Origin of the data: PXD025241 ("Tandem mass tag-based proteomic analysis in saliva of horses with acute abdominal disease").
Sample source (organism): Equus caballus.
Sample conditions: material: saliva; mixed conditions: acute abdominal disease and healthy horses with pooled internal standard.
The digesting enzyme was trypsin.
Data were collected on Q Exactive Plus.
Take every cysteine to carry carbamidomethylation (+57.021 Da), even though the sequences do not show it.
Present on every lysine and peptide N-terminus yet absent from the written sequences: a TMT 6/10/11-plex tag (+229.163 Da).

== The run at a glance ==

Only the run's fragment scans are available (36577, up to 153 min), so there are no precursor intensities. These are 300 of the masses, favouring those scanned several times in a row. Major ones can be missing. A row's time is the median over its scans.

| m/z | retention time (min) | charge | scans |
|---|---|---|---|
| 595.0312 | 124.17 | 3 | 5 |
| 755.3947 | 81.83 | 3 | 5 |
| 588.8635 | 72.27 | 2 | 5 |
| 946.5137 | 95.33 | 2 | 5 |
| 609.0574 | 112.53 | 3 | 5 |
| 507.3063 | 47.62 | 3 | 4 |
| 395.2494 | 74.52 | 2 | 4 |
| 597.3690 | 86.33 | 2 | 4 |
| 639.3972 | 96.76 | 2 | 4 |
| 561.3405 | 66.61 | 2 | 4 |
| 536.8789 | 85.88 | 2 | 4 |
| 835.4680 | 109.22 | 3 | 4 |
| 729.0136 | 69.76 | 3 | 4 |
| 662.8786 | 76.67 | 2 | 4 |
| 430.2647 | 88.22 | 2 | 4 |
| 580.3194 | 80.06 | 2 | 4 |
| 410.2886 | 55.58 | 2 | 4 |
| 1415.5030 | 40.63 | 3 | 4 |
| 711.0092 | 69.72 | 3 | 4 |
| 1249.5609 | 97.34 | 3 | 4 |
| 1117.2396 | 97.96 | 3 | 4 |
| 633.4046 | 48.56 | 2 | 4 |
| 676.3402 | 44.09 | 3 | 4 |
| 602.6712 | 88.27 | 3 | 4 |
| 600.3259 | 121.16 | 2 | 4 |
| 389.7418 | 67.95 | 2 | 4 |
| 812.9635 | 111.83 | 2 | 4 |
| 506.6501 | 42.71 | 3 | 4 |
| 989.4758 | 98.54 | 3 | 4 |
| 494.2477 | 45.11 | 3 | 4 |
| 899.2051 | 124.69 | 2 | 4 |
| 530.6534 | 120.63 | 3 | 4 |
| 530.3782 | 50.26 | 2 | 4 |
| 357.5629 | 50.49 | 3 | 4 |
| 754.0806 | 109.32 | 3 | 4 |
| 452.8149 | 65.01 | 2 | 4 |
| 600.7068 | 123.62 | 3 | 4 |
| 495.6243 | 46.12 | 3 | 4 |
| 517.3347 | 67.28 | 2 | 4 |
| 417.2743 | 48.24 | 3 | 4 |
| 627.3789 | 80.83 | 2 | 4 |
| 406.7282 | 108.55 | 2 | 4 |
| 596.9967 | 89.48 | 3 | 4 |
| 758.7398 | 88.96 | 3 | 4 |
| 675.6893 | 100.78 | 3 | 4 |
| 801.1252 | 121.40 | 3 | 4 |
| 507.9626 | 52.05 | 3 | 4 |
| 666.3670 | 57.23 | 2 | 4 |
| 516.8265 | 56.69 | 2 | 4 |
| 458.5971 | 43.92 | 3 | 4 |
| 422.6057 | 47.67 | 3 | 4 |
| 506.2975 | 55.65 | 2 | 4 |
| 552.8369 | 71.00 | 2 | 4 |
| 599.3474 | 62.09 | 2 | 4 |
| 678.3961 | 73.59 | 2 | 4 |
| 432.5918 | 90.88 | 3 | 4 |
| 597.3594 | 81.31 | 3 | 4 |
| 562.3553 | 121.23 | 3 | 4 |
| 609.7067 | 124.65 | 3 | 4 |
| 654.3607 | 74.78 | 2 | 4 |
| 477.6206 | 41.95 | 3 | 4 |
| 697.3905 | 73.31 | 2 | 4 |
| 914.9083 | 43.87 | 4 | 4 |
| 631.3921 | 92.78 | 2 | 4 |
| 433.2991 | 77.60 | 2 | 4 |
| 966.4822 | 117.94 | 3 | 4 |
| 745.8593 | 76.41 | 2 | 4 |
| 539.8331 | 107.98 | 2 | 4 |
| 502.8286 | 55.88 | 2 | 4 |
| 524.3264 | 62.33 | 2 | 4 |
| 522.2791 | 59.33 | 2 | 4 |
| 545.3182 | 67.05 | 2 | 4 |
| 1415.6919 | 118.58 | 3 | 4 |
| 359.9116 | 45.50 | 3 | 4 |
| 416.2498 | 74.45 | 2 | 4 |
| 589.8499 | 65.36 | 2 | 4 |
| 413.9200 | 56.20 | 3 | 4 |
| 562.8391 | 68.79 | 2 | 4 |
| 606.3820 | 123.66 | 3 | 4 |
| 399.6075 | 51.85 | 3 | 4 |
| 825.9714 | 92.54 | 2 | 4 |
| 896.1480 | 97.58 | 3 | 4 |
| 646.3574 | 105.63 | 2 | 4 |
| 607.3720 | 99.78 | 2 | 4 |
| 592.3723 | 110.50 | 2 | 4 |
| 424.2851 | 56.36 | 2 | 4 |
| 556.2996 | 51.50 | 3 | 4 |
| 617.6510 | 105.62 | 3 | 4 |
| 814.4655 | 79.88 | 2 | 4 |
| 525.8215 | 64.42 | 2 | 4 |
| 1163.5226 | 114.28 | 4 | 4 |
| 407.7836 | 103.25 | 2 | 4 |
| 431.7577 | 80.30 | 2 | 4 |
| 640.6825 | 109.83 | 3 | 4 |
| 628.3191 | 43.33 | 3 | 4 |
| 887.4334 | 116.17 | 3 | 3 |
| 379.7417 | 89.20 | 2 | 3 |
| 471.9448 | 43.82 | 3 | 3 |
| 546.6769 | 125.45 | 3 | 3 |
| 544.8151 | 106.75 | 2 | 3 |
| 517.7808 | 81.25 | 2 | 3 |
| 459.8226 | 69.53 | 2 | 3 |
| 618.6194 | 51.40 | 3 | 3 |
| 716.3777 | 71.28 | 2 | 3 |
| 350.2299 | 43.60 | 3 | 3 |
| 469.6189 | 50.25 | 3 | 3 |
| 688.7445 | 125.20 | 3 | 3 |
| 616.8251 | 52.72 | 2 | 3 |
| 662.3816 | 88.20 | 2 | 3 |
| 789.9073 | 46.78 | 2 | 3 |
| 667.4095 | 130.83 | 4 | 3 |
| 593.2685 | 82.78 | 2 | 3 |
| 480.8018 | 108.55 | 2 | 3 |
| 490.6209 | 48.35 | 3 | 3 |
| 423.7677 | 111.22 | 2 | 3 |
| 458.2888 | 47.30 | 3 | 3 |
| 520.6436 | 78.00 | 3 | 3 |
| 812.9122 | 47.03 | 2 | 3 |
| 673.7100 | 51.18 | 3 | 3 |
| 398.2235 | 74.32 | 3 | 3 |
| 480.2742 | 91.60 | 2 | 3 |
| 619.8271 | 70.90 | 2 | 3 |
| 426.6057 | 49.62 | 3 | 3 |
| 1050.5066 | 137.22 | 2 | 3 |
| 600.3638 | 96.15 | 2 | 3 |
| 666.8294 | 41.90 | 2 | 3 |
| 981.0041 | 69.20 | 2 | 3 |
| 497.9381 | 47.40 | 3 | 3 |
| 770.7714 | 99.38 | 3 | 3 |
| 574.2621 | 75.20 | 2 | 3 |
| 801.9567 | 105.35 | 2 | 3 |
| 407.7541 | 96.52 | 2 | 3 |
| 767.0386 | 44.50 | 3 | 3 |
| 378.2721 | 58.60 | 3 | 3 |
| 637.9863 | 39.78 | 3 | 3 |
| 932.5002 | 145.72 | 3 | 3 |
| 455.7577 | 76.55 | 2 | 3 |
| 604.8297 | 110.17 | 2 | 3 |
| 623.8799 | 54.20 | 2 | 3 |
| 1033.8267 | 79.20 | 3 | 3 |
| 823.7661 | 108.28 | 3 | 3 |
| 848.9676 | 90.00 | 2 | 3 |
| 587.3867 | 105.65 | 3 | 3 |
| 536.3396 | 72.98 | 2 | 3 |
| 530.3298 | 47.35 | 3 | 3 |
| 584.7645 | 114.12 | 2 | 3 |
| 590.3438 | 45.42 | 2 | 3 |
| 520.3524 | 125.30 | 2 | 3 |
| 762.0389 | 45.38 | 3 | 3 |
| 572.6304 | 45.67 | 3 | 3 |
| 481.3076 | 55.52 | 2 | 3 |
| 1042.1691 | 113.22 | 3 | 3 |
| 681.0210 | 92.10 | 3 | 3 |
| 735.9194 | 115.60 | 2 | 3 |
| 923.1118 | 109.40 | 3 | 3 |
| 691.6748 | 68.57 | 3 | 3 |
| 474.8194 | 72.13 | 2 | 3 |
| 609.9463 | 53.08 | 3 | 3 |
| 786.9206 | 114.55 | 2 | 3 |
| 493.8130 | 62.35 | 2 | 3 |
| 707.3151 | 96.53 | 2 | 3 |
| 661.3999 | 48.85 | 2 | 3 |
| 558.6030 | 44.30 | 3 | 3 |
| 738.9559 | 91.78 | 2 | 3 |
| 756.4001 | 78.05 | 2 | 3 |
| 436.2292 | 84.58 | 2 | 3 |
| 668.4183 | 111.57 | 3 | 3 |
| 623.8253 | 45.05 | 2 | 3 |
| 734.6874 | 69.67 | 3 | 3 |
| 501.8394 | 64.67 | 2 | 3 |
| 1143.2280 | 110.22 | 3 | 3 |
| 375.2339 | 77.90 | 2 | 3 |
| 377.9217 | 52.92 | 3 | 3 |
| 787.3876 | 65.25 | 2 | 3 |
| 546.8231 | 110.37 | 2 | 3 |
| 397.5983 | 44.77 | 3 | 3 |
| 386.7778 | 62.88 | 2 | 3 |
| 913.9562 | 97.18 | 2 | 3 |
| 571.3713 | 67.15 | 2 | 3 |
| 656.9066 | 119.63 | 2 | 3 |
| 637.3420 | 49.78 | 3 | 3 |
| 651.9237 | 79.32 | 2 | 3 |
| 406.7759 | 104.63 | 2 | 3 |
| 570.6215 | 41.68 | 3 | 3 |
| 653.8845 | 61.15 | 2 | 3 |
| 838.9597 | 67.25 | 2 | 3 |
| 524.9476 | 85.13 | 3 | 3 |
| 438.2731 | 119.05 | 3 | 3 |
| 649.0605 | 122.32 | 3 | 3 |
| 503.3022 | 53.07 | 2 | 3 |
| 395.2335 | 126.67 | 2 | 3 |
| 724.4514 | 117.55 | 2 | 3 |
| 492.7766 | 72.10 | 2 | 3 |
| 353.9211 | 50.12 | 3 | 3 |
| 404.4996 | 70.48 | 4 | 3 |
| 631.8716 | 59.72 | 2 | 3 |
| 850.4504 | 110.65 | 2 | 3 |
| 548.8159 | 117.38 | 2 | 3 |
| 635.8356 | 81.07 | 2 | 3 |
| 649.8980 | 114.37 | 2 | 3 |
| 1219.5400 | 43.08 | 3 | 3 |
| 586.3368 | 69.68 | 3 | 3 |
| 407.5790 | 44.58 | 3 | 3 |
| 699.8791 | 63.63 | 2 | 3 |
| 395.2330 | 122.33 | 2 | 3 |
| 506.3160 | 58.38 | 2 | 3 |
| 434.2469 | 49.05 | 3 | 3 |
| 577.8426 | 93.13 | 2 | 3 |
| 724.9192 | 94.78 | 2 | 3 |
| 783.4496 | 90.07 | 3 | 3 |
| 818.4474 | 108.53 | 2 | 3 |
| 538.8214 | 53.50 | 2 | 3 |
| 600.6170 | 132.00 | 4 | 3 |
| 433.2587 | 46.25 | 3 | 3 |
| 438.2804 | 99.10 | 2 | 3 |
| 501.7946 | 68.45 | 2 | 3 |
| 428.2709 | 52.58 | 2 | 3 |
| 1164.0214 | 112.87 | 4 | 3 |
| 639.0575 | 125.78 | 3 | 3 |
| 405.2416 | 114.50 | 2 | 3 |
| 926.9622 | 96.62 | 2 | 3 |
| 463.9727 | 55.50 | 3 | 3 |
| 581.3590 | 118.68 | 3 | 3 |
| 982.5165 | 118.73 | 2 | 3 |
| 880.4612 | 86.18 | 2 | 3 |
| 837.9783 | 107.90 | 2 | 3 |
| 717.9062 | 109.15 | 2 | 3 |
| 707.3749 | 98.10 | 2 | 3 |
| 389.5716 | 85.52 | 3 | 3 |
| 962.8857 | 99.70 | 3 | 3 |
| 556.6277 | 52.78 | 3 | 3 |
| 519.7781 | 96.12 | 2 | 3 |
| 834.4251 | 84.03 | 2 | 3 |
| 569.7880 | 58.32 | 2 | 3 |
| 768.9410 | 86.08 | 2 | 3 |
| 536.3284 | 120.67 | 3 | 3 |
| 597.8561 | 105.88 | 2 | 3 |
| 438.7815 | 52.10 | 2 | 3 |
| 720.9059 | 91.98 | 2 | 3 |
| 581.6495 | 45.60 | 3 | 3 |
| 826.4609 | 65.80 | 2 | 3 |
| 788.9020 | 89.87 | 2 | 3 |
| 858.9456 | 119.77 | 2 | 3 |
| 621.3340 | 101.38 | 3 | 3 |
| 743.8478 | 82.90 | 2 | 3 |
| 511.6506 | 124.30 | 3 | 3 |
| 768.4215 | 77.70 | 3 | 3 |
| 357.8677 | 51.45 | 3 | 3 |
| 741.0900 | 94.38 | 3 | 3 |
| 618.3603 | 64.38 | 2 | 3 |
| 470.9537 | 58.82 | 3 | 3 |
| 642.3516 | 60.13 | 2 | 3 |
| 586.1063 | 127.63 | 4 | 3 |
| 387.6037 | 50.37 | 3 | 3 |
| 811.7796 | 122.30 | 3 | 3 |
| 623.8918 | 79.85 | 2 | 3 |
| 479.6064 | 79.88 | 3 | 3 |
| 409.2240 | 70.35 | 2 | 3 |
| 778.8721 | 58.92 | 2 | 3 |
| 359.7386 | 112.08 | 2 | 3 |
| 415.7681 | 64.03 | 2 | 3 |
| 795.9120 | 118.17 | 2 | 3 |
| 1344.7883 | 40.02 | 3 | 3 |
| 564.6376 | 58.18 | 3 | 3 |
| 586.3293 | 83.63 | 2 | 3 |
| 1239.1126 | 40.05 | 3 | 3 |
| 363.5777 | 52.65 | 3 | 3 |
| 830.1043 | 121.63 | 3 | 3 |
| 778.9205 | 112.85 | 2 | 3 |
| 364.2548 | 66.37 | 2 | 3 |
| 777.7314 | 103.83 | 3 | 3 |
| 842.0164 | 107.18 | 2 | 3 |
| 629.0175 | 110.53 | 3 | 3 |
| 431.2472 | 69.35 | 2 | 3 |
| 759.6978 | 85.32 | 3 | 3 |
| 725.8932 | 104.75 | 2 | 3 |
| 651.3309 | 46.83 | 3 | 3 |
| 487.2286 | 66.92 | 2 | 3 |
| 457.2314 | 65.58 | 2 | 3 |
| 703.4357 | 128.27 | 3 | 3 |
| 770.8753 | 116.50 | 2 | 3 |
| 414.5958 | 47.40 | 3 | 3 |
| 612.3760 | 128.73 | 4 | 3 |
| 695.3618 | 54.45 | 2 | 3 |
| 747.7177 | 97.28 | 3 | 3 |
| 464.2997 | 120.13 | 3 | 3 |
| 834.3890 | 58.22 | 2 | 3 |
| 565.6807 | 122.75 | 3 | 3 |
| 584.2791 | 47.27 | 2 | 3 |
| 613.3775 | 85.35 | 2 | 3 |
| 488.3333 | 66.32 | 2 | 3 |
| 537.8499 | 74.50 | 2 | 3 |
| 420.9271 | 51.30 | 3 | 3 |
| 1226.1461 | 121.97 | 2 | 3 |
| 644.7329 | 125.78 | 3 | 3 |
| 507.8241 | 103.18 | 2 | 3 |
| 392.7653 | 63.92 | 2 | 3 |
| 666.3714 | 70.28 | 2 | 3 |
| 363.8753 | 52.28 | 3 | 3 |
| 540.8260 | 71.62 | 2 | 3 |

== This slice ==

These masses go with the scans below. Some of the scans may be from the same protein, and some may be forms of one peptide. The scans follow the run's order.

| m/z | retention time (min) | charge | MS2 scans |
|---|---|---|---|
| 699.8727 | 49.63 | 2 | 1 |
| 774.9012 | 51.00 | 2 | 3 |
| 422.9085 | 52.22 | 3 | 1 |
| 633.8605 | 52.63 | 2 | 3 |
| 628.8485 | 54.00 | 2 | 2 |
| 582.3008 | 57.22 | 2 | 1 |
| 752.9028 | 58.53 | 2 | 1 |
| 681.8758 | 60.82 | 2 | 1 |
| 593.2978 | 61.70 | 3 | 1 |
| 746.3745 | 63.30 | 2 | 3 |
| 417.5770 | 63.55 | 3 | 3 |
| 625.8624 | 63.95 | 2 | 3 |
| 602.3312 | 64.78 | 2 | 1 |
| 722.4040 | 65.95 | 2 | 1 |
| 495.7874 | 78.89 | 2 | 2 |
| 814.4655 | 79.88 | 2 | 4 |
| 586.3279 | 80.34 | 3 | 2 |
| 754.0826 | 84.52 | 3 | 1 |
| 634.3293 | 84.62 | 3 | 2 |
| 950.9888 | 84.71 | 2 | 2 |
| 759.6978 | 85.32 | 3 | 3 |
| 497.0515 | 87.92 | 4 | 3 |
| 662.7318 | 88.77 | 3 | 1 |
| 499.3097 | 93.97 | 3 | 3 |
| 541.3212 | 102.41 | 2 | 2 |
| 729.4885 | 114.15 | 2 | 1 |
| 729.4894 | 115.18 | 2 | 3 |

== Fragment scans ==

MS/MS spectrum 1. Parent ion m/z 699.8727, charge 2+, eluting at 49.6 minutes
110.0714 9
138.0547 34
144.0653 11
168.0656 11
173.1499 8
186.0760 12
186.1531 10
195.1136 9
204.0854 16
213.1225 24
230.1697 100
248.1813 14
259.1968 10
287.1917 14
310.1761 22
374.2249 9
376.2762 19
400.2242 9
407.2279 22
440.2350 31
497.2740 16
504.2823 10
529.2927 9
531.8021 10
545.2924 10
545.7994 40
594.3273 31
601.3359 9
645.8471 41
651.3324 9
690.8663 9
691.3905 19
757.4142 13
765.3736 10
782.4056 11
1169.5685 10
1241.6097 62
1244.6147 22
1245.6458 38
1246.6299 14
Peptide call: GSGGGYGGGSGK
Match confidence: 90%
Protein: Keratin, type I cytoskeletal 9 (KRT9, P35527, Homo sapiens) (or a close relative), a common contaminant
Peaks accounted for: 230.17 [whole tag] | 376.28 [y1] | 691.39 [y6] | 287.19 [b1] | 765.37 [b7] | 259.20 [a1] | 545.29 [b5] | 690.87 [precursor-H2O++] | 374.22 [b2]

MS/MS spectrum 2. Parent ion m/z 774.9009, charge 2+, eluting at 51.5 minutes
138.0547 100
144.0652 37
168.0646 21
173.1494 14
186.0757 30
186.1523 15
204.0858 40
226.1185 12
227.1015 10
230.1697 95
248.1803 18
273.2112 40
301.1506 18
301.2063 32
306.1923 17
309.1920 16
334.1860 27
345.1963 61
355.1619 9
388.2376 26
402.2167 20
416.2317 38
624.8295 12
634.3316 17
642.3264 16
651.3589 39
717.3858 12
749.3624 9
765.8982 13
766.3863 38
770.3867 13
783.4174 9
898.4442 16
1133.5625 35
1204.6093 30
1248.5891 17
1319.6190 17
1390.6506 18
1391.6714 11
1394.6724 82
Peptide call: no reliable match

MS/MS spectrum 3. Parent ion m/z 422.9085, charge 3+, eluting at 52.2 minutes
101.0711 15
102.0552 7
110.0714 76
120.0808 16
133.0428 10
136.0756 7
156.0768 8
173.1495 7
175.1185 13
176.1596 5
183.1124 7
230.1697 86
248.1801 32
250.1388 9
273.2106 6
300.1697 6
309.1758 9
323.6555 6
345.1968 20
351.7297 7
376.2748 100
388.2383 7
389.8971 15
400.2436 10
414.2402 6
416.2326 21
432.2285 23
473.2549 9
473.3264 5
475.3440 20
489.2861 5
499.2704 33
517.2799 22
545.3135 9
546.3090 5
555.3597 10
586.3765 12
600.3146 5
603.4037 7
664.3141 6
Peptide call: DATM(+15.99)QVK
Match confidence: 99%
Protein: Secretoglobin family 1A member 1 (LOC102150542, A0A3Q2HLK8)
Peaks accounted for: 376.27 [y1] | 230.17 [whole tag] | 499.27 [b3-H2O] | 517.28 [b3] | 416.23 [b2] | 345.20 [b1] | 475.34 [y2] | 101.07 [immonium Q] | 586.38 [y3-NH3] | 603.40 [y3] | 388.24 [a2] | 664.31 [b4] | 489.29 [a3] | 600.31 [b4-CH4SO]

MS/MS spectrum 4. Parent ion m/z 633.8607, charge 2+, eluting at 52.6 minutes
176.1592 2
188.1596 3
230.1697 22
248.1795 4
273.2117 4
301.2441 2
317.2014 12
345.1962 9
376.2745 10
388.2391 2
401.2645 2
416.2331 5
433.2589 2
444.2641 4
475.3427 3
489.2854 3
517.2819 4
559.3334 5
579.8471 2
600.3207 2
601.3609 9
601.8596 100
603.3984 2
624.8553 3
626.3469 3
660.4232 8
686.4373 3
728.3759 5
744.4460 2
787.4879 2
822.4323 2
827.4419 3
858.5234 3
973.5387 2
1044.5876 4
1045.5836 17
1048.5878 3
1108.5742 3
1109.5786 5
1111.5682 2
Same neutral mass as scan 3, at another charge and at about the same time. Recurring here: scan 3's b1, b2, b3, y1, y2 and y3.
Peptide call: DATM(+15.99)QVK
Match confidence: 99%
Protein: Secretoglobin family 1A member 1 (LOC102150542, A0A3Q2HLK8)
Peaks accounted for: 601.86 [precursor-CH4SO++] | 230.17 [whole tag] | 317.20 [a1] | 376.27 [y1] | 345.20 [b1] | 728.38 [b5-CH4SO] | 416.23 [b2] | 517.28 [b3] | 858.52 [y6-CH4SO] | 475.34 [y2] | 686.44 [y4-CH4SO] | 489.29 [a3] | 827.44 [b6-CH4SO] | 624.86 [precursor-H2O++] | 603.40 [y3] | 388.24 [a2] | 600.32 [b4-CH4SO] | 787.49 [y5-CH4SO]

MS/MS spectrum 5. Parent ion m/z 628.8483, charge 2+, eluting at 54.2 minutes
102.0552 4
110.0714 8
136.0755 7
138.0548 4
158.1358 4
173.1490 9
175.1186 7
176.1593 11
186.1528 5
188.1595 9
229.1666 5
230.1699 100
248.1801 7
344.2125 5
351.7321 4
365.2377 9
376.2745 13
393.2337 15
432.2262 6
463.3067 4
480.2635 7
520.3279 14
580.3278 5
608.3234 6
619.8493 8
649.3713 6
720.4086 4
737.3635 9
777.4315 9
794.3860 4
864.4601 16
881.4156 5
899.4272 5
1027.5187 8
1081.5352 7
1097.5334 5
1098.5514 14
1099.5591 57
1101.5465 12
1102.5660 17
Peptide call: YSGAEGSK
Match confidence: 99%
Protein: S100 calcium binding protein P (S100P, F6Z563)
Peaks accounted for: 230.17 [whole tag] | 864.46 [y7] | 393.23 [b1] | 520.33 [y3] | 376.27 [y1] | 737.36 [b5] | 365.24 [a1] | 777.43 [y6] | 136.08 [immonium Y] | 480.26 [b2] | 649.37 [y4] | 608.32 [b4] | 881.42 [b7] | 580.33 [a4] | 102.06 [immonium E] | 463.31 [y2] | 794.39 [b6] | 720.41 [y5]

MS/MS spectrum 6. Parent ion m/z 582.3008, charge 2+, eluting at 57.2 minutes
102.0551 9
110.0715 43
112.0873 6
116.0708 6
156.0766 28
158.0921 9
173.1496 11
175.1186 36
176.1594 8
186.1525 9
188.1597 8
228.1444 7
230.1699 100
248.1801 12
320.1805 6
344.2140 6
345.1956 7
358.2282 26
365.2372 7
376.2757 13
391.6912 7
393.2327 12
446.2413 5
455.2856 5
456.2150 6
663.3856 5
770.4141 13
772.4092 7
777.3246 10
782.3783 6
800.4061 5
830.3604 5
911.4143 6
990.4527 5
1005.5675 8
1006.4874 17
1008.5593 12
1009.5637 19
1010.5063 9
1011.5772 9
Peptide call: ECEEVIR
Match confidence: 50%
Protein: Fibrinogen beta chain (FGB, F6PH38), if the peptide is right
Peaks accounted for: 230.17 [whole tag] | 175.12 [y1] | 777.32 [b4] | 102.06 [immonium E] | 158.09 [y1-NH3] | 112.09 [immonium R-NH3]

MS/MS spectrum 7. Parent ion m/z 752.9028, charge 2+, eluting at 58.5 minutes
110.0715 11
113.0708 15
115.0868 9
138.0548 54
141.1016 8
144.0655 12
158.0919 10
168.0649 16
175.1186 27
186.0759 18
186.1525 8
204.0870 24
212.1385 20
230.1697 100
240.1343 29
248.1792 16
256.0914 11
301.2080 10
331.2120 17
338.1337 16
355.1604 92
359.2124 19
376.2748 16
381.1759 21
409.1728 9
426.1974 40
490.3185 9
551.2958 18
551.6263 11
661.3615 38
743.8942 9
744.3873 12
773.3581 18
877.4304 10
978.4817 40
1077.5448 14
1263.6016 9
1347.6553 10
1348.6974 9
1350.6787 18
Peptide call: EANNDLENK
Match confidence: 65%
Protein: Keratin, type I cytoskeletal 9 (KRT9, P35527, Homo sapiens) (or a close relative), a common contaminant, if the peptide is right
Peaks accounted for: 230.17 [whole tag] | 359.21 [b1] | 773.36 [b5] | 331.21 [a1] | 376.27 [y1] | 744.39 [precursor-NH3++] | 490.32 [y2] | 743.89 [precursor-H2O++]

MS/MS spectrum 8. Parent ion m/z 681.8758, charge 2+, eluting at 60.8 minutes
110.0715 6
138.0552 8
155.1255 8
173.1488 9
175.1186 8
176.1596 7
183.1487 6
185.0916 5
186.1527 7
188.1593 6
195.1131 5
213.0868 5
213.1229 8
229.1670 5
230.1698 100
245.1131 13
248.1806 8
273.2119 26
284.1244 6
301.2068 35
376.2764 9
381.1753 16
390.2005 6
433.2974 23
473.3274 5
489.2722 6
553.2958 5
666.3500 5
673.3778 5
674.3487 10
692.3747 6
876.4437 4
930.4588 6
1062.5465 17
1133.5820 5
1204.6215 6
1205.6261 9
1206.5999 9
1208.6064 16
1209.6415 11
Peptide call: APICGSDGK
Match confidence: 98%
Protein: Serine peptidase inhibitor Kazal type 9 (SPINK9, A0A3Q2GVS1)
Peaks accounted for: 230.17 [whole tag] | 301.21 [b1] | 273.21 [a1] | 433.30 [y2] | 1062.55 [y8] | 376.28 [y1] | 692.37 [y5] | 930.46 [b7]

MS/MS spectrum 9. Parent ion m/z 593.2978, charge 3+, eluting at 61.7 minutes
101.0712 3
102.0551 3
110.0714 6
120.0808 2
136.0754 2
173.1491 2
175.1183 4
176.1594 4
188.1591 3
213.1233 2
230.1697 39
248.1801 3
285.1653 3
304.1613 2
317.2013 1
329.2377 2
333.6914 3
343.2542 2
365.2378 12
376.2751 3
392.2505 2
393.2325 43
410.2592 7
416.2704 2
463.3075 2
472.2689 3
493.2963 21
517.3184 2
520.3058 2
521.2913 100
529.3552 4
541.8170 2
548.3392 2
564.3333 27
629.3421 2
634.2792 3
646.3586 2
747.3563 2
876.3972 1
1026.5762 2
Peptide call: SVTEQGAELSNEER
Match confidence: 90%
Protein: Tyrosine 3-monooxygenase/tryptophan 5-monooxygenase activation protein zeta (YWHAZ, A0A9L0SRR1)
Peaks accounted for: 230.17 [whole tag] | 175.12 [y1] | 634.28 [y5] | 101.07 [immonium Q] | 102.06 [immonium E] | 517.32 [b3] | 646.36 [b4] | 304.16 [y2] | 416.27 [b2] | 747.36 [y6] | 876.40 [y7] | 317.20 [b1]

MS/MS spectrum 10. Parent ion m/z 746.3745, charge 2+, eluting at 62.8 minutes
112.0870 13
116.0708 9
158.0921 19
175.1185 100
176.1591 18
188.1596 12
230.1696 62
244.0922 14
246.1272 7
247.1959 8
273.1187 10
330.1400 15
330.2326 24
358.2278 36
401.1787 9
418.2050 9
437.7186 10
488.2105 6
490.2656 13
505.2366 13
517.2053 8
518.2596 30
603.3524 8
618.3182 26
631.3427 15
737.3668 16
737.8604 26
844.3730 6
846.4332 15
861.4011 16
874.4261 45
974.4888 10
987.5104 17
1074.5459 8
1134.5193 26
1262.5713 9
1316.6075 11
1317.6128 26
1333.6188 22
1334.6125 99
Peptide call: QCINEISAGDR
Match confidence: 99%
Protein: Secretoglobin family 1A member 1 (LOC102150542, A0A3Q2HLK8)
Peaks accounted for: 175.12 [y1] | 230.17 [whole tag] | 874.43 [b5] | 358.23 [b1] | 518.26 [b2] | 737.86 [precursor-NH3++] | 618.32 [y6] | 1134.52 [y10] | 330.23 [a1] | 158.09 [y1-NH3] | 987.51 [b6] | 737.37 [precursor-H2O++] | 861.40 [y8] | 631.34 [b3] | 330.14 [y3-NH3] | 846.43 [a5] | 244.09 [internal NE] | 112.09 [immonium R-NH3] | 505.24 [y5] | 490.27 [a2] | 974.49 [y9] | 273.12 [y2-NH3] | 418.21 [y4] | 401.18 [y4-NH3] | 517.21 [internal CINE] | 1074.55 [b7] | 603.35 [a3] | 844.37 [y8-NH3] | 488.21 [y5-NH3]

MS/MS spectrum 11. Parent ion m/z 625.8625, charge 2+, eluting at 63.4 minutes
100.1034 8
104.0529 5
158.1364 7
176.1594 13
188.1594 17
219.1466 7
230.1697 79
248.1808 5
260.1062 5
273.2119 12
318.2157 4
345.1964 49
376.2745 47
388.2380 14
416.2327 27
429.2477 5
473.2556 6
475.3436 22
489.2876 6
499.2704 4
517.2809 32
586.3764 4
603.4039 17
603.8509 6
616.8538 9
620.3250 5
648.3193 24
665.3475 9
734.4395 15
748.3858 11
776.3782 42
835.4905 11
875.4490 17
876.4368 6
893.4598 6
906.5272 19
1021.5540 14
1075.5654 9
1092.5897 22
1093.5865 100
Compared with scan 3, this peptide measures about 15.99 Da lighter. Shared peaks include scan 3's b1, b2, b3, y1, y2 and y3. Shifted by that mass: scan 3's b4 to 648.32.
Peptide call: DATMQVK
Match confidence: 99%
Protein: Secretoglobin family 1A member 1 (LOC102150542, A0A3Q2HLK8)
Peaks accounted for: 230.17 [whole tag] | 345.20 [b1] | 376.27 [y1] | 776.38 [b5] | 517.28 [b3] | 416.23 [b2] | 648.32 [b4] | 475.34 [y2] | 906.53 [y6] | 603.40 [y3] | 875.45 [b6] | 734.44 [y4] | 388.24 [a2] | 748.39 [a5] | 835.49 [y5] | 616.85 [precursor-H2O++] | 489.29 [a3] | 620.33 [a4] | 104.05 [immonium M] | 260.11 [internal MQ] | 586.38 [y3-NH3] | 499.27 [b3-H2O]

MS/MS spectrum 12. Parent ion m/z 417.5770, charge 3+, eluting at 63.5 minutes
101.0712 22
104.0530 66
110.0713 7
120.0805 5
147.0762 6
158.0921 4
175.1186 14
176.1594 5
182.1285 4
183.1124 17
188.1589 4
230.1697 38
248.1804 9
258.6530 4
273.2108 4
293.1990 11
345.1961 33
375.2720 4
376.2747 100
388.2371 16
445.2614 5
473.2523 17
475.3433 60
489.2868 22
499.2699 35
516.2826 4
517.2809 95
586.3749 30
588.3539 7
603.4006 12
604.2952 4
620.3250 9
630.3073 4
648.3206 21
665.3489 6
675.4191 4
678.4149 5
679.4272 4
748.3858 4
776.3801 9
Same neutral mass as scan 11, in a different charge state and at about the same time. Shared peaks include that scan's b1, b3, b4, b5, y1, y2 and y3.
Peptide call: DATMQVK
Match confidence: 99%
Protein: Secretoglobin family 1A member 1 (LOC102150542, A0A3Q2HLK8)
Peaks accounted for: 376.27 [y1] | 517.28 [b3] | 104.05 [immonium M] | 475.34 [y2] | 230.17 [whole tag] | 499.27 [b3-H2O] | 345.20 [b1] | 586.37 [y3-NH3] | 101.07 [immonium Q] | 489.29 [a3] | 648.32 [b4] | 388.24 [a2] | 603.40 [y3] | 776.38 [b5] | 620.33 [a4] | 748.39 [a5] | 630.31 [b4-H2O]

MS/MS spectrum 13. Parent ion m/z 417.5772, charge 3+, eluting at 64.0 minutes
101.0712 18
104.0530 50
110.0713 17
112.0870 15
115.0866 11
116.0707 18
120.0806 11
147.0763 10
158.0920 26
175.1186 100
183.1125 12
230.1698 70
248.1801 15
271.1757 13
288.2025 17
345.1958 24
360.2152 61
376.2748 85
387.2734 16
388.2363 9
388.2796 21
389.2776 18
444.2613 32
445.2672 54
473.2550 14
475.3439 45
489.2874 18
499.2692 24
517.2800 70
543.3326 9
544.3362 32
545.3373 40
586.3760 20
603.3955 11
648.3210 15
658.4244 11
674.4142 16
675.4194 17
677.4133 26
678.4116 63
The same precursor as scan 12. The peaks in common include scan 12's b1, b3, b4, y1, y2 and y3.
Peptide call: DATMQVK
Match confidence: 99%
Protein: Secretoglobin family 1A member 1 (LOC102150542, A0A3Q2HLK8)
Peaks accounted for: 376.27 [y1] | 230.17 [whole tag] | 517.28 [b3] | 104.05 [immonium M] | 475.34 [y2] | 345.20 [b1] | 499.27 [b3-H2O] | 586.38 [y3-NH3] | 101.07 [immonium Q] | 489.29 [a3] | 648.32 [b4] | 603.40 [y3] | 388.24 [a2]

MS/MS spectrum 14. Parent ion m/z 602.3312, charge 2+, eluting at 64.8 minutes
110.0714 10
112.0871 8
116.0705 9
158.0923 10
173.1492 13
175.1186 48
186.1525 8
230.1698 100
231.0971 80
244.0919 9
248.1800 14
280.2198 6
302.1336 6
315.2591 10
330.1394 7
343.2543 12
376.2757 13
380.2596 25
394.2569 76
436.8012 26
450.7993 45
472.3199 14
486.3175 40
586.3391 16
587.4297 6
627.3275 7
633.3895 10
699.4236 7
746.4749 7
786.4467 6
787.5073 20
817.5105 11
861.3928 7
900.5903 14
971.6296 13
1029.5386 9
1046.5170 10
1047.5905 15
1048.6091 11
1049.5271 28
Relative to scan 10, this peptide measures about 288.09 Da lighter. Recurring here: scan 10's y1. Shifted by that mass: scan 10's b3 to 343.25 (b1 here), b5 to 586.34 (b3 here), b6 to 699.42 (b4 here), b7 to 786.45 (b5 here).
Peptide call: INEISAGDR
Match confidence: 99%
Protein: Secretoglobin family 1A member 1 (LOC102150542, A0A3Q2HLK8)
Peaks accounted for: 230.17 [whole tag] | 175.12 [y1] | 586.34 [b3] | 343.25 [b1] | 315.26 [a1] | 158.09 [y1-NH3] | 1029.54 [b8] | 112.09 [immonium R-NH3] | 699.42 [b4] | 330.14 [y3-NH3] | 786.45 [b5]

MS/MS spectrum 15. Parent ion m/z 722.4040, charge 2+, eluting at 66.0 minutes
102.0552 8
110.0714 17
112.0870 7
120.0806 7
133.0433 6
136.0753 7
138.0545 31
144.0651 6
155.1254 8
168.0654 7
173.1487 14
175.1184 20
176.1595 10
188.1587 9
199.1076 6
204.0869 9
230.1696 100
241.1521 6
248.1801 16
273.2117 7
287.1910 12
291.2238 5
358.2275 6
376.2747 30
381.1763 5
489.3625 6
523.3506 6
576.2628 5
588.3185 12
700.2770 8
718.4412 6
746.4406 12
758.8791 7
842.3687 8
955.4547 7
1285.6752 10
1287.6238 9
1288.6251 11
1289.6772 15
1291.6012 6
Peptide call: GCEHELLK
Match confidence: 99%
Protein: Cysteine-rich secretory protein 3 (CRISP3, O19010)
Peaks accounted for: 230.17 [whole tag] | 376.27 [y1] | 110.07 [immonium H] | 287.19 [b1] | 842.37 [b5] | 102.06 [immonium E] | 955.45 [b6] | 489.36 [y2] | 133.04 [immonium C(cam)] | 576.26 [b3]

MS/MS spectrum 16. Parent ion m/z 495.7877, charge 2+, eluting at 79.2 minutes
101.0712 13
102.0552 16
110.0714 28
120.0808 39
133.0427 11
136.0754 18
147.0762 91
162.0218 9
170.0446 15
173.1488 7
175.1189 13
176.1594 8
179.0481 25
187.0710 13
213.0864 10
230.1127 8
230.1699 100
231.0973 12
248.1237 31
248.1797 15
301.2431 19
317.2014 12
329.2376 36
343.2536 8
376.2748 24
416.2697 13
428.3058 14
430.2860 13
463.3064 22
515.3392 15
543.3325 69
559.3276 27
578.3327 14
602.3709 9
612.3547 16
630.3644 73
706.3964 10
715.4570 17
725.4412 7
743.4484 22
Peptide call: VVSSIEQ
Match confidence: 98%
Protein: Tyrosine 3-monooxygenase/tryptophan 5-monooxygenase activation protein zeta (YWHAZ, A0A9L0SRR1)
Peaks accounted for: 230.17 [whole tag] | 147.08 [y1] | 329.24 [b1] | 301.24 [a1] | 715.46 [b5] | 102.06 [immonium E] | 515.34 [b3] | 428.31 [b2] | 101.07 [immonium Q] | 602.37 [b4]

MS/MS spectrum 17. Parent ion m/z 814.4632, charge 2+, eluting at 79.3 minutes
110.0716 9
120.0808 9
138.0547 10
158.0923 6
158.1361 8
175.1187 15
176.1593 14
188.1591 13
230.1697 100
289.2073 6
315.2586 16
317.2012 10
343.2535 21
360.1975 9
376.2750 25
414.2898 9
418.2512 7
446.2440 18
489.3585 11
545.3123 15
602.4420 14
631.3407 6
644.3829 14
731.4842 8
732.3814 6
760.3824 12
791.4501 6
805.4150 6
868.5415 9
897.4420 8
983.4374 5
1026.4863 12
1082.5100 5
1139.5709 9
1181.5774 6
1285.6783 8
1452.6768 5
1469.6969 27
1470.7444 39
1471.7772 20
Compared with scan 15, this peptide measures about 184.12 Da heavier. Recurring here: that scan's y1 and y2. Moved by the same mass: scan 15's b3 to 760.38 (b5 here), b5 to 1026.49 (b7 here), b6 to 1139.57 (b8 here).
Peptide call: IAGCEHELLK
Match confidence: 99%
Protein: Cysteine-rich secretory protein 3 (CRISP3, O19010)
Peaks accounted for: 230.17 [whole tag] | 376.28 [y1] | 343.25 [b1] | 315.26 [a1] | 602.44 [y3] | 760.38 [b5] | 1026.49 [b7] | 489.36 [y2] | 868.54 [y5] | 414.29 [b2] | 1139.57 [b8] | 110.07 [immonium H] | 1285.68 [y9] | 731.48 [y4] | 897.44 [b6] | 631.34 [b4]
Probably co-isolated: SEVVFNTMEQGR, charge 2, m/z 813.41; its peaks: 175.12 [y1] | 360.20 [y3] | 446.24 [b2] | 545.31 [b3] | 644.38 [b4] | 791.45 [b5]

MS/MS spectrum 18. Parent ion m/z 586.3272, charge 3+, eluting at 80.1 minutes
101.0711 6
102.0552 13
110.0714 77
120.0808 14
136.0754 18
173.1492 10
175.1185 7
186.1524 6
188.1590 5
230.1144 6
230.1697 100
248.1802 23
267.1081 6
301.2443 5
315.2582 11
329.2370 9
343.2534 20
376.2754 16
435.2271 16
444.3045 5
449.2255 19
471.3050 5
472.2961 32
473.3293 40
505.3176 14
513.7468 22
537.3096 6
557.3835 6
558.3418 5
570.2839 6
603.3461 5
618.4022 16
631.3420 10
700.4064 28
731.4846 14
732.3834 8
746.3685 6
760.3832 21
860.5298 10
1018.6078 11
Against scan 17, the neutral mass is about 129.05 Da heavier. Shared peaks include that scan's b1, b4 and b5. Shifted by that mass: that scan's y1 to 505.32 (y2 here), y2 to 618.40 (y3 here), y3 to 731.48 (y4 here), y4 to 860.53 (y5 here).
Peptide call: IAGCEHELLKE
Match confidence: 99%
Protein: Cysteine-rich secretory protein 3 (CRISP3, O19010)
Peaks accounted for: 230.17 [whole tag] | 110.07 [immonium H] | 513.75 [b7++] | 760.38 [b5] | 343.25 [b1] | 449.23 [b6++] | 618.40 [y3] | 505.32 [y2] | 731.48 [y4] | 102.06 [immonium E] | 315.26 [a1] | 631.34 [b4] | 860.53 [y5] | 570.28 [b8++] | 603.35 [a4]

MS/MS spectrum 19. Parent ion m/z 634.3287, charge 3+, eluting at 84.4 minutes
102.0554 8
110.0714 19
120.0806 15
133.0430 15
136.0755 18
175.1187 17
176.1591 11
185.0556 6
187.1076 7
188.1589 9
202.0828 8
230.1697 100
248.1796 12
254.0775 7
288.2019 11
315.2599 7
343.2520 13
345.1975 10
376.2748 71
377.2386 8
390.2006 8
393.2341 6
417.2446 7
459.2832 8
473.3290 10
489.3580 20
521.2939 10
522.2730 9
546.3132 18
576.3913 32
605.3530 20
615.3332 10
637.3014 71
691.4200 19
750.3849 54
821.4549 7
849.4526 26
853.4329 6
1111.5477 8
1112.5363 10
Peptide call: YEDLVSNCDSLK
Match confidence: 99%
Protein: Cysteine-rich secretory protein 3 (CRISP3, O19010)
Peaks accounted for: 230.17 [whole tag] | 637.30 [b3] | 376.27 [y1] | 750.38 [b4] | 576.39 [y3] | 849.45 [b5] | 489.36 [y2] | 691.42 [y4] | 136.08 [immonium Y] | 133.04 [immonium C(cam)] | 522.27 [b2] | 202.08 [internal SN] | 102.06 [immonium E] | 821.45 [a5] | 187.11 [internal VS] | 393.23 [b1]

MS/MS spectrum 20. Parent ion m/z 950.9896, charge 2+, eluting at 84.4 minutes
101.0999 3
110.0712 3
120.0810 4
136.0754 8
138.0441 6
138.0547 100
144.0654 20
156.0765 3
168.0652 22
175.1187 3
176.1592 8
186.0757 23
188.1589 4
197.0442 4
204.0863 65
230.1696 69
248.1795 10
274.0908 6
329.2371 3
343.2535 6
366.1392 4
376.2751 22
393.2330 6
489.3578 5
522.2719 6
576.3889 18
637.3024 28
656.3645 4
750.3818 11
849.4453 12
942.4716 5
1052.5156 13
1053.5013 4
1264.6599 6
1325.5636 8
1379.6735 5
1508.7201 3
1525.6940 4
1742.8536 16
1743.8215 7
The same neutral mass as scan 19, at another charge and at about the same time. The peaks in common include that scan's b1, b2, b3, b4, b5, y1, y2 and y3.
Peptide call: YEDLVSNCDSLK
Match confidence: 99%
Protein: Cysteine-rich secretory protein 3 (CRISP3, O19010)
Peaks accounted for: 230.17 [whole tag] | 637.30 [b3] | 376.28 [y1] | 576.39 [y3] | 1052.52 [y7] | 849.45 [b5] | 750.38 [b4] | 1325.56 [b9] | 136.08 [immonium Y] | 522.27 [b2] | 393.23 [b1] | 1264.66 [y9] | 489.36 [y2] | 1379.67 [y10] | 942.47 [precursor-NH3++] | 1525.69 [b11] | 1508.72 [y11]

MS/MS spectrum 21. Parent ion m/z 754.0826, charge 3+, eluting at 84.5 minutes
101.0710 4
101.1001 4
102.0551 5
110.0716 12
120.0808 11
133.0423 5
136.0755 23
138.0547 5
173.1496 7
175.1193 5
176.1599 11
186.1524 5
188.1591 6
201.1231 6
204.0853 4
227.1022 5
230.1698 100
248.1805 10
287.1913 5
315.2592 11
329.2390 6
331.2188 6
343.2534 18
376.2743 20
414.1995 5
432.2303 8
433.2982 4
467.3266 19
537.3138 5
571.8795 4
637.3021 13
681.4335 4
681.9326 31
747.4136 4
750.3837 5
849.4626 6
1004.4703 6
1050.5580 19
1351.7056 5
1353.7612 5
Peptide call: YEDLVSNCDSLKK with an M+2 precursor
Match confidence: 85%
Protein: Cysteine-rich secretory protein 3 (CRISP3, O19010)
Peaks accounted for: 230.17 [whole tag] | 136.08 [immonium Y] | 376.27 [y1] | 467.33 [y4++] | 637.30 [b3] | 102.06 [immonium E] | 133.04 [immonium C(cam)] | 750.38 [b4] | 747.41 [precursor-H2O+++]

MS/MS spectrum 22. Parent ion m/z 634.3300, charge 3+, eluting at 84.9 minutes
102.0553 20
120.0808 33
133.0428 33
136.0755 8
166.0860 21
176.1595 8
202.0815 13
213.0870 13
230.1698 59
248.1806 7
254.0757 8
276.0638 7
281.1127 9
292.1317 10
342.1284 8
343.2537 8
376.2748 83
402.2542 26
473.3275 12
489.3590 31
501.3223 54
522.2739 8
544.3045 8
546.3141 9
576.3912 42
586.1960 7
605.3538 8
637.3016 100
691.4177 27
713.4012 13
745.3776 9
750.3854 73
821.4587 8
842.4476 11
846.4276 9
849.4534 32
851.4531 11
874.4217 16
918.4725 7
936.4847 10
Same neutral mass as scan 20, at another charge and at about the same time. The peaks in common include that scan's b2, b3, b4, b5, y1, y2 and y3.
Peptide call: YEDLVSNCDSLK
Match confidence: 99%
Protein: Cysteine-rich secretory protein 3 (CRISP3, O19010)
Peaks accounted for: 637.30 [b3] | 376.27 [y1] | 750.39 [b4] | 230.17 [whole tag] | 576.39 [y3] | 133.04 [immonium C(cam)] | 849.45 [b5] | 489.36 [y2] | 691.42 [y4] | 102.06 [immonium E] | 202.08 [internal SN] | 851.45 [y5] | 936.48 [b6] | 136.08 [immonium Y] | 821.46 [a5] | 522.27 [b2] | 918.47 [b6-H2O] | 276.06 [internal CD]

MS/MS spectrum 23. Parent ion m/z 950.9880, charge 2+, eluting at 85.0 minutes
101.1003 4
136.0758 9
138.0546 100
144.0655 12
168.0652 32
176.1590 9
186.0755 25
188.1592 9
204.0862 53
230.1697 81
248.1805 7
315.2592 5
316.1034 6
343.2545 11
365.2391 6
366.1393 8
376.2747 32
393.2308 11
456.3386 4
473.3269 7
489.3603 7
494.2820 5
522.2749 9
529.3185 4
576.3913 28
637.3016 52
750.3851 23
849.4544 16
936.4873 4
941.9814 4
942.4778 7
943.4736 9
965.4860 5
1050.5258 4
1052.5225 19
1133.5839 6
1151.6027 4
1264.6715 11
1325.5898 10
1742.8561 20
Same neutral mass as scan 19, in a different charge state. Recurring here: that scan's b1, b2, b3, b4, b5, y1, y2 and y3.
Peptide call: YEDLVSNCDSLK
Match confidence: 99%
Protein: Cysteine-rich secretory protein 3 (CRISP3, O19010)
Peaks accounted for: 230.17 [whole tag] | 637.30 [b3] | 376.27 [y1] | 576.39 [y3] | 750.39 [b4] | 1052.52 [y7] | 849.45 [b5] | 1264.67 [y9] | 393.23 [b1] | 1325.59 [b9] | 136.08 [immonium Y] | 522.27 [b2] | 489.36 [y2] | 942.48 [precursor-NH3++] | 1133.58 [y8-H2O] | 365.24 [a1] | 965.49 [y6] | 494.28 [a2] | 1151.60 [y8] | 1050.53 [b7] | 941.98 [precursor-H2O++] | 936.49 [b6]

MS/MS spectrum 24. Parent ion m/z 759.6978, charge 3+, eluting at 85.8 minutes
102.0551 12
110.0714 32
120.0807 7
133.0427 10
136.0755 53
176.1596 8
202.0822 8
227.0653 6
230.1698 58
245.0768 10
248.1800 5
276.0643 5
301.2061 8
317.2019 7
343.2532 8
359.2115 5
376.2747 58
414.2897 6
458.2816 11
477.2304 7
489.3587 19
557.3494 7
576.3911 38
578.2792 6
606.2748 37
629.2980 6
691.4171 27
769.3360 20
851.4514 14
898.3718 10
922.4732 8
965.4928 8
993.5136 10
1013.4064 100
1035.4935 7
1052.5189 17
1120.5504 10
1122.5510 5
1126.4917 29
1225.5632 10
Relative to scan 22, the neutral mass is about 376.10 Da heavier. The peaks in common include scan 22's y1, y2, y3, y4 and y5. Moved by the same mass: that scan's b2 to 898.37 (b5 here), b3 to 1013.41 (b6 here), b4 to 1126.49 (b7 here), b5 to 1225.56 (b8 here).
Peptide call: SCEYEDLVSNCDSLK
Match confidence: 99%
Protein: Cysteine-rich secretory protein 3 (CRISP3, O19010)
Peaks accounted for: 1013.41 [b6] | 376.27 [y1] | 230.17 [whole tag] | 136.08 [immonium Y] | 576.39 [y3] | 606.27 [b3] | 1126.49 [b7] | 691.42 [y4] | 769.34 [b4] | 489.36 [y2] | 1052.52 [y7] | 851.45 [y5] | 102.06 [immonium E] | 898.37 [b5] | 1225.56 [b8] | 133.04 [immonium C(cam)] | 245.08 [internal ED] | 965.49 [y6] | 202.08 [internal SN] | 1035.49 [y7-NH3] | 317.20 [b1] | 477.23 [b2] | 227.07 [internal ED-H2O] | 578.28 [a3] | 276.06 [internal CD]

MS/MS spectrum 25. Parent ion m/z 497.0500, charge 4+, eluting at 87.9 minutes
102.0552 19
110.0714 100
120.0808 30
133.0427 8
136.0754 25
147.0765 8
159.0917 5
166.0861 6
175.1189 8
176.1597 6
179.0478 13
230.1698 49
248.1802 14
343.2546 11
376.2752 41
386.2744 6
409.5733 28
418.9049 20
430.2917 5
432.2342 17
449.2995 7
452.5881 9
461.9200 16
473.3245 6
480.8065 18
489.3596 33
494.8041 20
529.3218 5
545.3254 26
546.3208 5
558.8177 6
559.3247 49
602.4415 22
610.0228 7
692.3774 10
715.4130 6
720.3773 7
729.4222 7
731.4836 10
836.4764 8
Compared with scan 17, the neutral mass is about 357.26 Da heavier. Recurring here: scan 17's y1, y2, y3 and y4.
Peptide call: KIAGCEHELLK
Match confidence: 99%
Protein: Cysteine-rich secretory protein 3 (CRISP3, O19010)
Peaks accounted for: 110.07 [immonium H] | 559.32 [b6++] | 230.17 [whole tag] | 376.28 [y1] | 489.36 [y2] | 602.44 [y3] | 418.90 [b7+++] | 494.80 [b5++] | 102.06 [immonium E] | 461.92 [b8+++] | 692.38 [b8++] | 731.48 [y4] | 133.04 [immonium C(cam)] | 386.27 [b3++]

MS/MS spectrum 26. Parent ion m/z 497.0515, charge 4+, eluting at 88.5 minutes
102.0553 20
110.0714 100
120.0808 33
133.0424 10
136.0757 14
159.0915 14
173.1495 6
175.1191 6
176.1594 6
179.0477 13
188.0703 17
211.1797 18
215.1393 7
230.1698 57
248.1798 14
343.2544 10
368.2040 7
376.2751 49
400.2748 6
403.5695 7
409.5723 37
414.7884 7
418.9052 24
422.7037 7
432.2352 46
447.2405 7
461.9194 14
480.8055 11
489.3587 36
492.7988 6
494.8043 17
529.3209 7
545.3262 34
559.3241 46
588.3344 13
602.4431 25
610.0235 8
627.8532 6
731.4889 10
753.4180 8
Same precursor as scan 25. The peaks in common include scan 25's b5++, b6++, b7+++, b8+++, y1, y2, y3 and y4.
Peptide call: KIAGCEHELLK
Match confidence: 99%
Protein: Cysteine-rich secretory protein 3 (CRISP3, O19010)
Peaks accounted for: 110.07 [immonium H] | 230.17 [whole tag] | 376.28 [y1] | 559.32 [b6++] | 489.36 [y2] | 602.44 [y3] | 418.91 [b7+++] | 102.06 [immonium E] | 494.80 [b5++] | 461.92 [b8+++] | 133.04 [immonium C(cam)] | 731.49 [y4] | 414.79 [b4++] | 627.85 [b7++] | 492.80 [precursor-NH3++++]

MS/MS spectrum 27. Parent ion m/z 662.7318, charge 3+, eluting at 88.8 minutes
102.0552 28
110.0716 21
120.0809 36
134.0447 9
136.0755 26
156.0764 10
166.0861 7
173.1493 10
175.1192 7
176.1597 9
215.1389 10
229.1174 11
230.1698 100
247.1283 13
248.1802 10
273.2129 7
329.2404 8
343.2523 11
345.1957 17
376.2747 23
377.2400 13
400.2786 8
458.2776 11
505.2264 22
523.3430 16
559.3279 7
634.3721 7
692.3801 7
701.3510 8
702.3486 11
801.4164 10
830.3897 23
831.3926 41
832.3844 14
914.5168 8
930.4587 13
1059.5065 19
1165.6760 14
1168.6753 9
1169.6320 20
Peptide call: KIAGCEHELLK with an M+1 precursor
Match confidence: 50%
Protein: Cysteine-rich secretory protein 3 (CRISP3, O19010), if the peptide is right
Peaks accounted for: 230.17 [whole tag] | 102.06 [immonium E] | 376.27 [y1] | 110.07 [immonium H] | 559.33 [b6++] | 692.38 [b8++]

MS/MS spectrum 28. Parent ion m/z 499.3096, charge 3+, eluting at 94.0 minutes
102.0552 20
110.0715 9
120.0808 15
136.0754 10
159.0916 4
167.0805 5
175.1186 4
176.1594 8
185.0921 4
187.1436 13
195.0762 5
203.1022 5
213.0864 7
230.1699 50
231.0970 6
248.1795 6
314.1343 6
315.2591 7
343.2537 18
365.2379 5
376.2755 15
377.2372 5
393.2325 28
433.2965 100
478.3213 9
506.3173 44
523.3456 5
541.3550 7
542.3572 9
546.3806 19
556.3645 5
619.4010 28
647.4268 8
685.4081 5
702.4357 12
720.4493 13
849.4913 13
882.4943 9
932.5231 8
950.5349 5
Peptide call: YIITETLGK
Match confidence: 99%
Protein: Secretoglobin family 1A member 1 (LOC102150542, A0A3Q2HLK8)
Peaks accounted for: 433.30 [y2] | 230.17 [whole tag] | 506.32 [b2] | 393.23 [b1] | 619.40 [b3] | 102.06 [immonium E] | 546.38 [y3] | 376.28 [y1] | 720.45 [b4] | 849.49 [b5] | 702.44 [b4-H2O] | 136.08 [immonium Y] | 478.32 [a2] | 647.43 [y4] | 932.52 [b6-H2O] | 213.09 [internal TE-H2O] | 231.10 [internal TE] | 365.24 [a1] | 950.53 [b6] | 203.10 [internal TE-CO]

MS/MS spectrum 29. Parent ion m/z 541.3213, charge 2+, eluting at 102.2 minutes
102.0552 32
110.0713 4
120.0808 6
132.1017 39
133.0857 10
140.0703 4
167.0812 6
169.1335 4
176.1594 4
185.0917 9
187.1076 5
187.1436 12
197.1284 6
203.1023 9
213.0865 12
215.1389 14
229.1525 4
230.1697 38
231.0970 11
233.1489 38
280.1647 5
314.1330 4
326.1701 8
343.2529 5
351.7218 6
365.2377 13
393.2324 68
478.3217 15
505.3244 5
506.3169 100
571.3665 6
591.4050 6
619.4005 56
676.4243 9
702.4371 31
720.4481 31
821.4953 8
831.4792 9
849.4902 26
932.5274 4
Against scan 28, the neutral mass is about 414.28 Da lighter. Shared peaks include scan 28's b1, b2, b3, b4 and b5. Moved by the same mass: scan 28's y3 to 132.10 (y1 here), y4 to 233.15 (y2 here).
Peptide call: YIITETL
Match confidence: 99%
Protein: Secretoglobin family 1A member 1 (LOC102150542, A0A3Q2HLK8)
Peaks accounted for: 506.32 [b2] | 393.23 [b1] | 619.40 [b3] | 132.10 [y1] | 230.17 [whole tag] | 233.15 [y2] | 102.06 [immonium E] | 720.45 [b4] | 702.44 [b4-H2O] | 849.49 [b5] | 478.32 [a2] | 215.14 [y2-H2O] | 365.24 [a1] | 213.09 [internal TE-H2O] | 231.10 [internal TE] | 203.10 [internal TE-CO] | 831.48 [b5-H2O] | 821.50 [a5] | 591.41 [a3] | 932.53 [b6-H2O]

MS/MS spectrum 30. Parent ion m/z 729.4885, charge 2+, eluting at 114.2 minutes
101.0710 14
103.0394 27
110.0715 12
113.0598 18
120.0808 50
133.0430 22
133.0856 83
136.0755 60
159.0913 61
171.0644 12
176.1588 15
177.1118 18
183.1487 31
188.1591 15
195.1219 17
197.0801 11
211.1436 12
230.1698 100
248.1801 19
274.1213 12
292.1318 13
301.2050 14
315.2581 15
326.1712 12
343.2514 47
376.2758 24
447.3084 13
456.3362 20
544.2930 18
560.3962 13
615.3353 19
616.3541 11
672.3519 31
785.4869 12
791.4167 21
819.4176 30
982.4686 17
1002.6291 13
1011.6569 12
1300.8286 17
Peptide call: LIISEILAK
Match confidence: 99%
Protein: Secretoglobin family 1A member 1 (F6SUP2)
Peaks accounted for: 230.17 [whole tag] | 343.25 [b1] | 376.28 [y1] | 456.34 [b2] | 315.26 [a1] | 447.31 [y2] | 560.40 [y3] | 1002.63 [y7] | 785.49 [b5] | 1011.66 [b7]

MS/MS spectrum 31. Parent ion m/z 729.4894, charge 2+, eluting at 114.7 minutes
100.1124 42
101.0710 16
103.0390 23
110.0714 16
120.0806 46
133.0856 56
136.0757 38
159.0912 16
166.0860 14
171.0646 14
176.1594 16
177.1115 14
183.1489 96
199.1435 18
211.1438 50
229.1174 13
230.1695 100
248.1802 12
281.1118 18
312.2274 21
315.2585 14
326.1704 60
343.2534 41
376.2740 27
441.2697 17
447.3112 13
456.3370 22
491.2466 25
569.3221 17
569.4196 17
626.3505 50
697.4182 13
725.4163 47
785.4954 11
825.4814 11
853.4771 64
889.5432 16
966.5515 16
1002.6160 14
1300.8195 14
The same precursor as scan 30. The peaks in common include that scan's b1, b2, b5, y1 and y2.
Peptide call: LIISEILAK
Match confidence: 80%
Protein: Secretoglobin family 1A member 1 (F6SUP2), if the peptide is right
Peaks accounted for: 230.17 [whole tag] | 343.25 [b1] | 376.27 [y1] | 456.34 [b2] | 569.42 [b3] | 315.26 [a1] | 447.31 [y2] | 785.50 [b5]

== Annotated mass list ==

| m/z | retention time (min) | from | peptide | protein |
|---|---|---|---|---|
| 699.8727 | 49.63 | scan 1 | GSGGGYGGGSGK | KRT9 of Homo sapiens (or a close relative), a contaminant |
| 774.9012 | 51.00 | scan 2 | unassigned | - |
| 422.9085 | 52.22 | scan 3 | DATM(+15.99)QVK | Secretoglobin family 1A member 1 (A0A3Q2HLK8) |
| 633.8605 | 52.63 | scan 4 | DATM(+15.99)QVK | Secretoglobin family 1A member 1 (A0A3Q2HLK8) |
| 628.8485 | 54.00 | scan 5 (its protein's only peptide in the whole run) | YSGAEGSK | S100P (rests on one peptide) |
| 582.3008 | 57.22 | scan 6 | ECEEVIR (only a guess) | FGB, if the peptide is right |
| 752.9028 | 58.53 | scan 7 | EANNDLENK (uncertain) | KRT9 of Homo sapiens (or a close relative), a contaminant, if the peptide is right |
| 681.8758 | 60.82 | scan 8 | APICGSDGK | SPINK9 |
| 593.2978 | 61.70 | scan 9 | SVTEQGAELSNEER | YWHAZ |
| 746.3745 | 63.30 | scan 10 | QCINEISAGDR | Secretoglobin family 1A member 1 (A0A3Q2HLK8) |
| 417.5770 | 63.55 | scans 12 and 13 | DATMQVK | Secretoglobin family 1A member 1 (A0A3Q2HLK8) |
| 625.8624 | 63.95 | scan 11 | DATMQVK | Secretoglobin family 1A member 1 (A0A3Q2HLK8) |
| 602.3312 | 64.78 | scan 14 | INEISAGDR | Secretoglobin family 1A member 1 (A0A3Q2HLK8) |
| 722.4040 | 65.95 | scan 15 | GCEHELLK | CRISP3 |
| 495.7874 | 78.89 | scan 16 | VVSSIEQ | YWHAZ |
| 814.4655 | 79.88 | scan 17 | IAGCEHELLK | CRISP3 |
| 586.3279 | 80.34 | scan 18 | IAGCEHELLKE | CRISP3 |
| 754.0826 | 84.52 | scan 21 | YEDLVSNCDSLKK with an M+2 precursor | CRISP3 |
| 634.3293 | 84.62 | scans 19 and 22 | YEDLVSNCDSLK | CRISP3 |
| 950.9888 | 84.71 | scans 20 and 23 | YEDLVSNCDSLK | CRISP3 |
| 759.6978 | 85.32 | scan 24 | SCEYEDLVSNCDSLK | CRISP3 |
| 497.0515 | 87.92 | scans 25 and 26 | KIAGCEHELLK | CRISP3 |
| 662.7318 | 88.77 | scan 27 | KIAGCEHELLK with an M+1 precursor (only a guess) | CRISP3, if the peptide is right |
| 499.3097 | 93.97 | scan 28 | YIITETLGK | Secretoglobin family 1A member 1 (A0A3Q2HLK8) |
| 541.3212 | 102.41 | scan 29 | YIITETL | Secretoglobin family 1A member 1 (A0A3Q2HLK8) |
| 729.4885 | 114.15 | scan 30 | LIISEILAK | Secretoglobin family 1A member 1 (F6SUP2) |
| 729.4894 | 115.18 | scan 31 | LIISEILAK (uncertain) | Secretoglobin family 1A member 1 (F6SUP2), if the peptide is right |

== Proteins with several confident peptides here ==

- Scans 3, 4, 10, 11, 12, 13, 14, 28 and 29: 5 peptides of Secretoglobin family 1A member 1 (LOC102150542, A0A3Q2HLK8). These scans cover residues 57-83 of its 90 residues.
- Scans 9 and 16: 2 peptides of Tyrosine 3-monooxygenase/tryptophan 5-monooxygenase activation protein zeta (YWHAZ, A0A9L0SRR1). These scans cover residues 39-52 and 72-78 of its 256 residues.
- Scans 15, 17, 18, 19, 20, 21, 22, 23, 24, 25 and 26: 7 peptides of Cysteine-rich secretory protein 3 (CRISP3, O19010). These scans cover residues 206-232 of its 245 residues. Scan 27 may belong here too.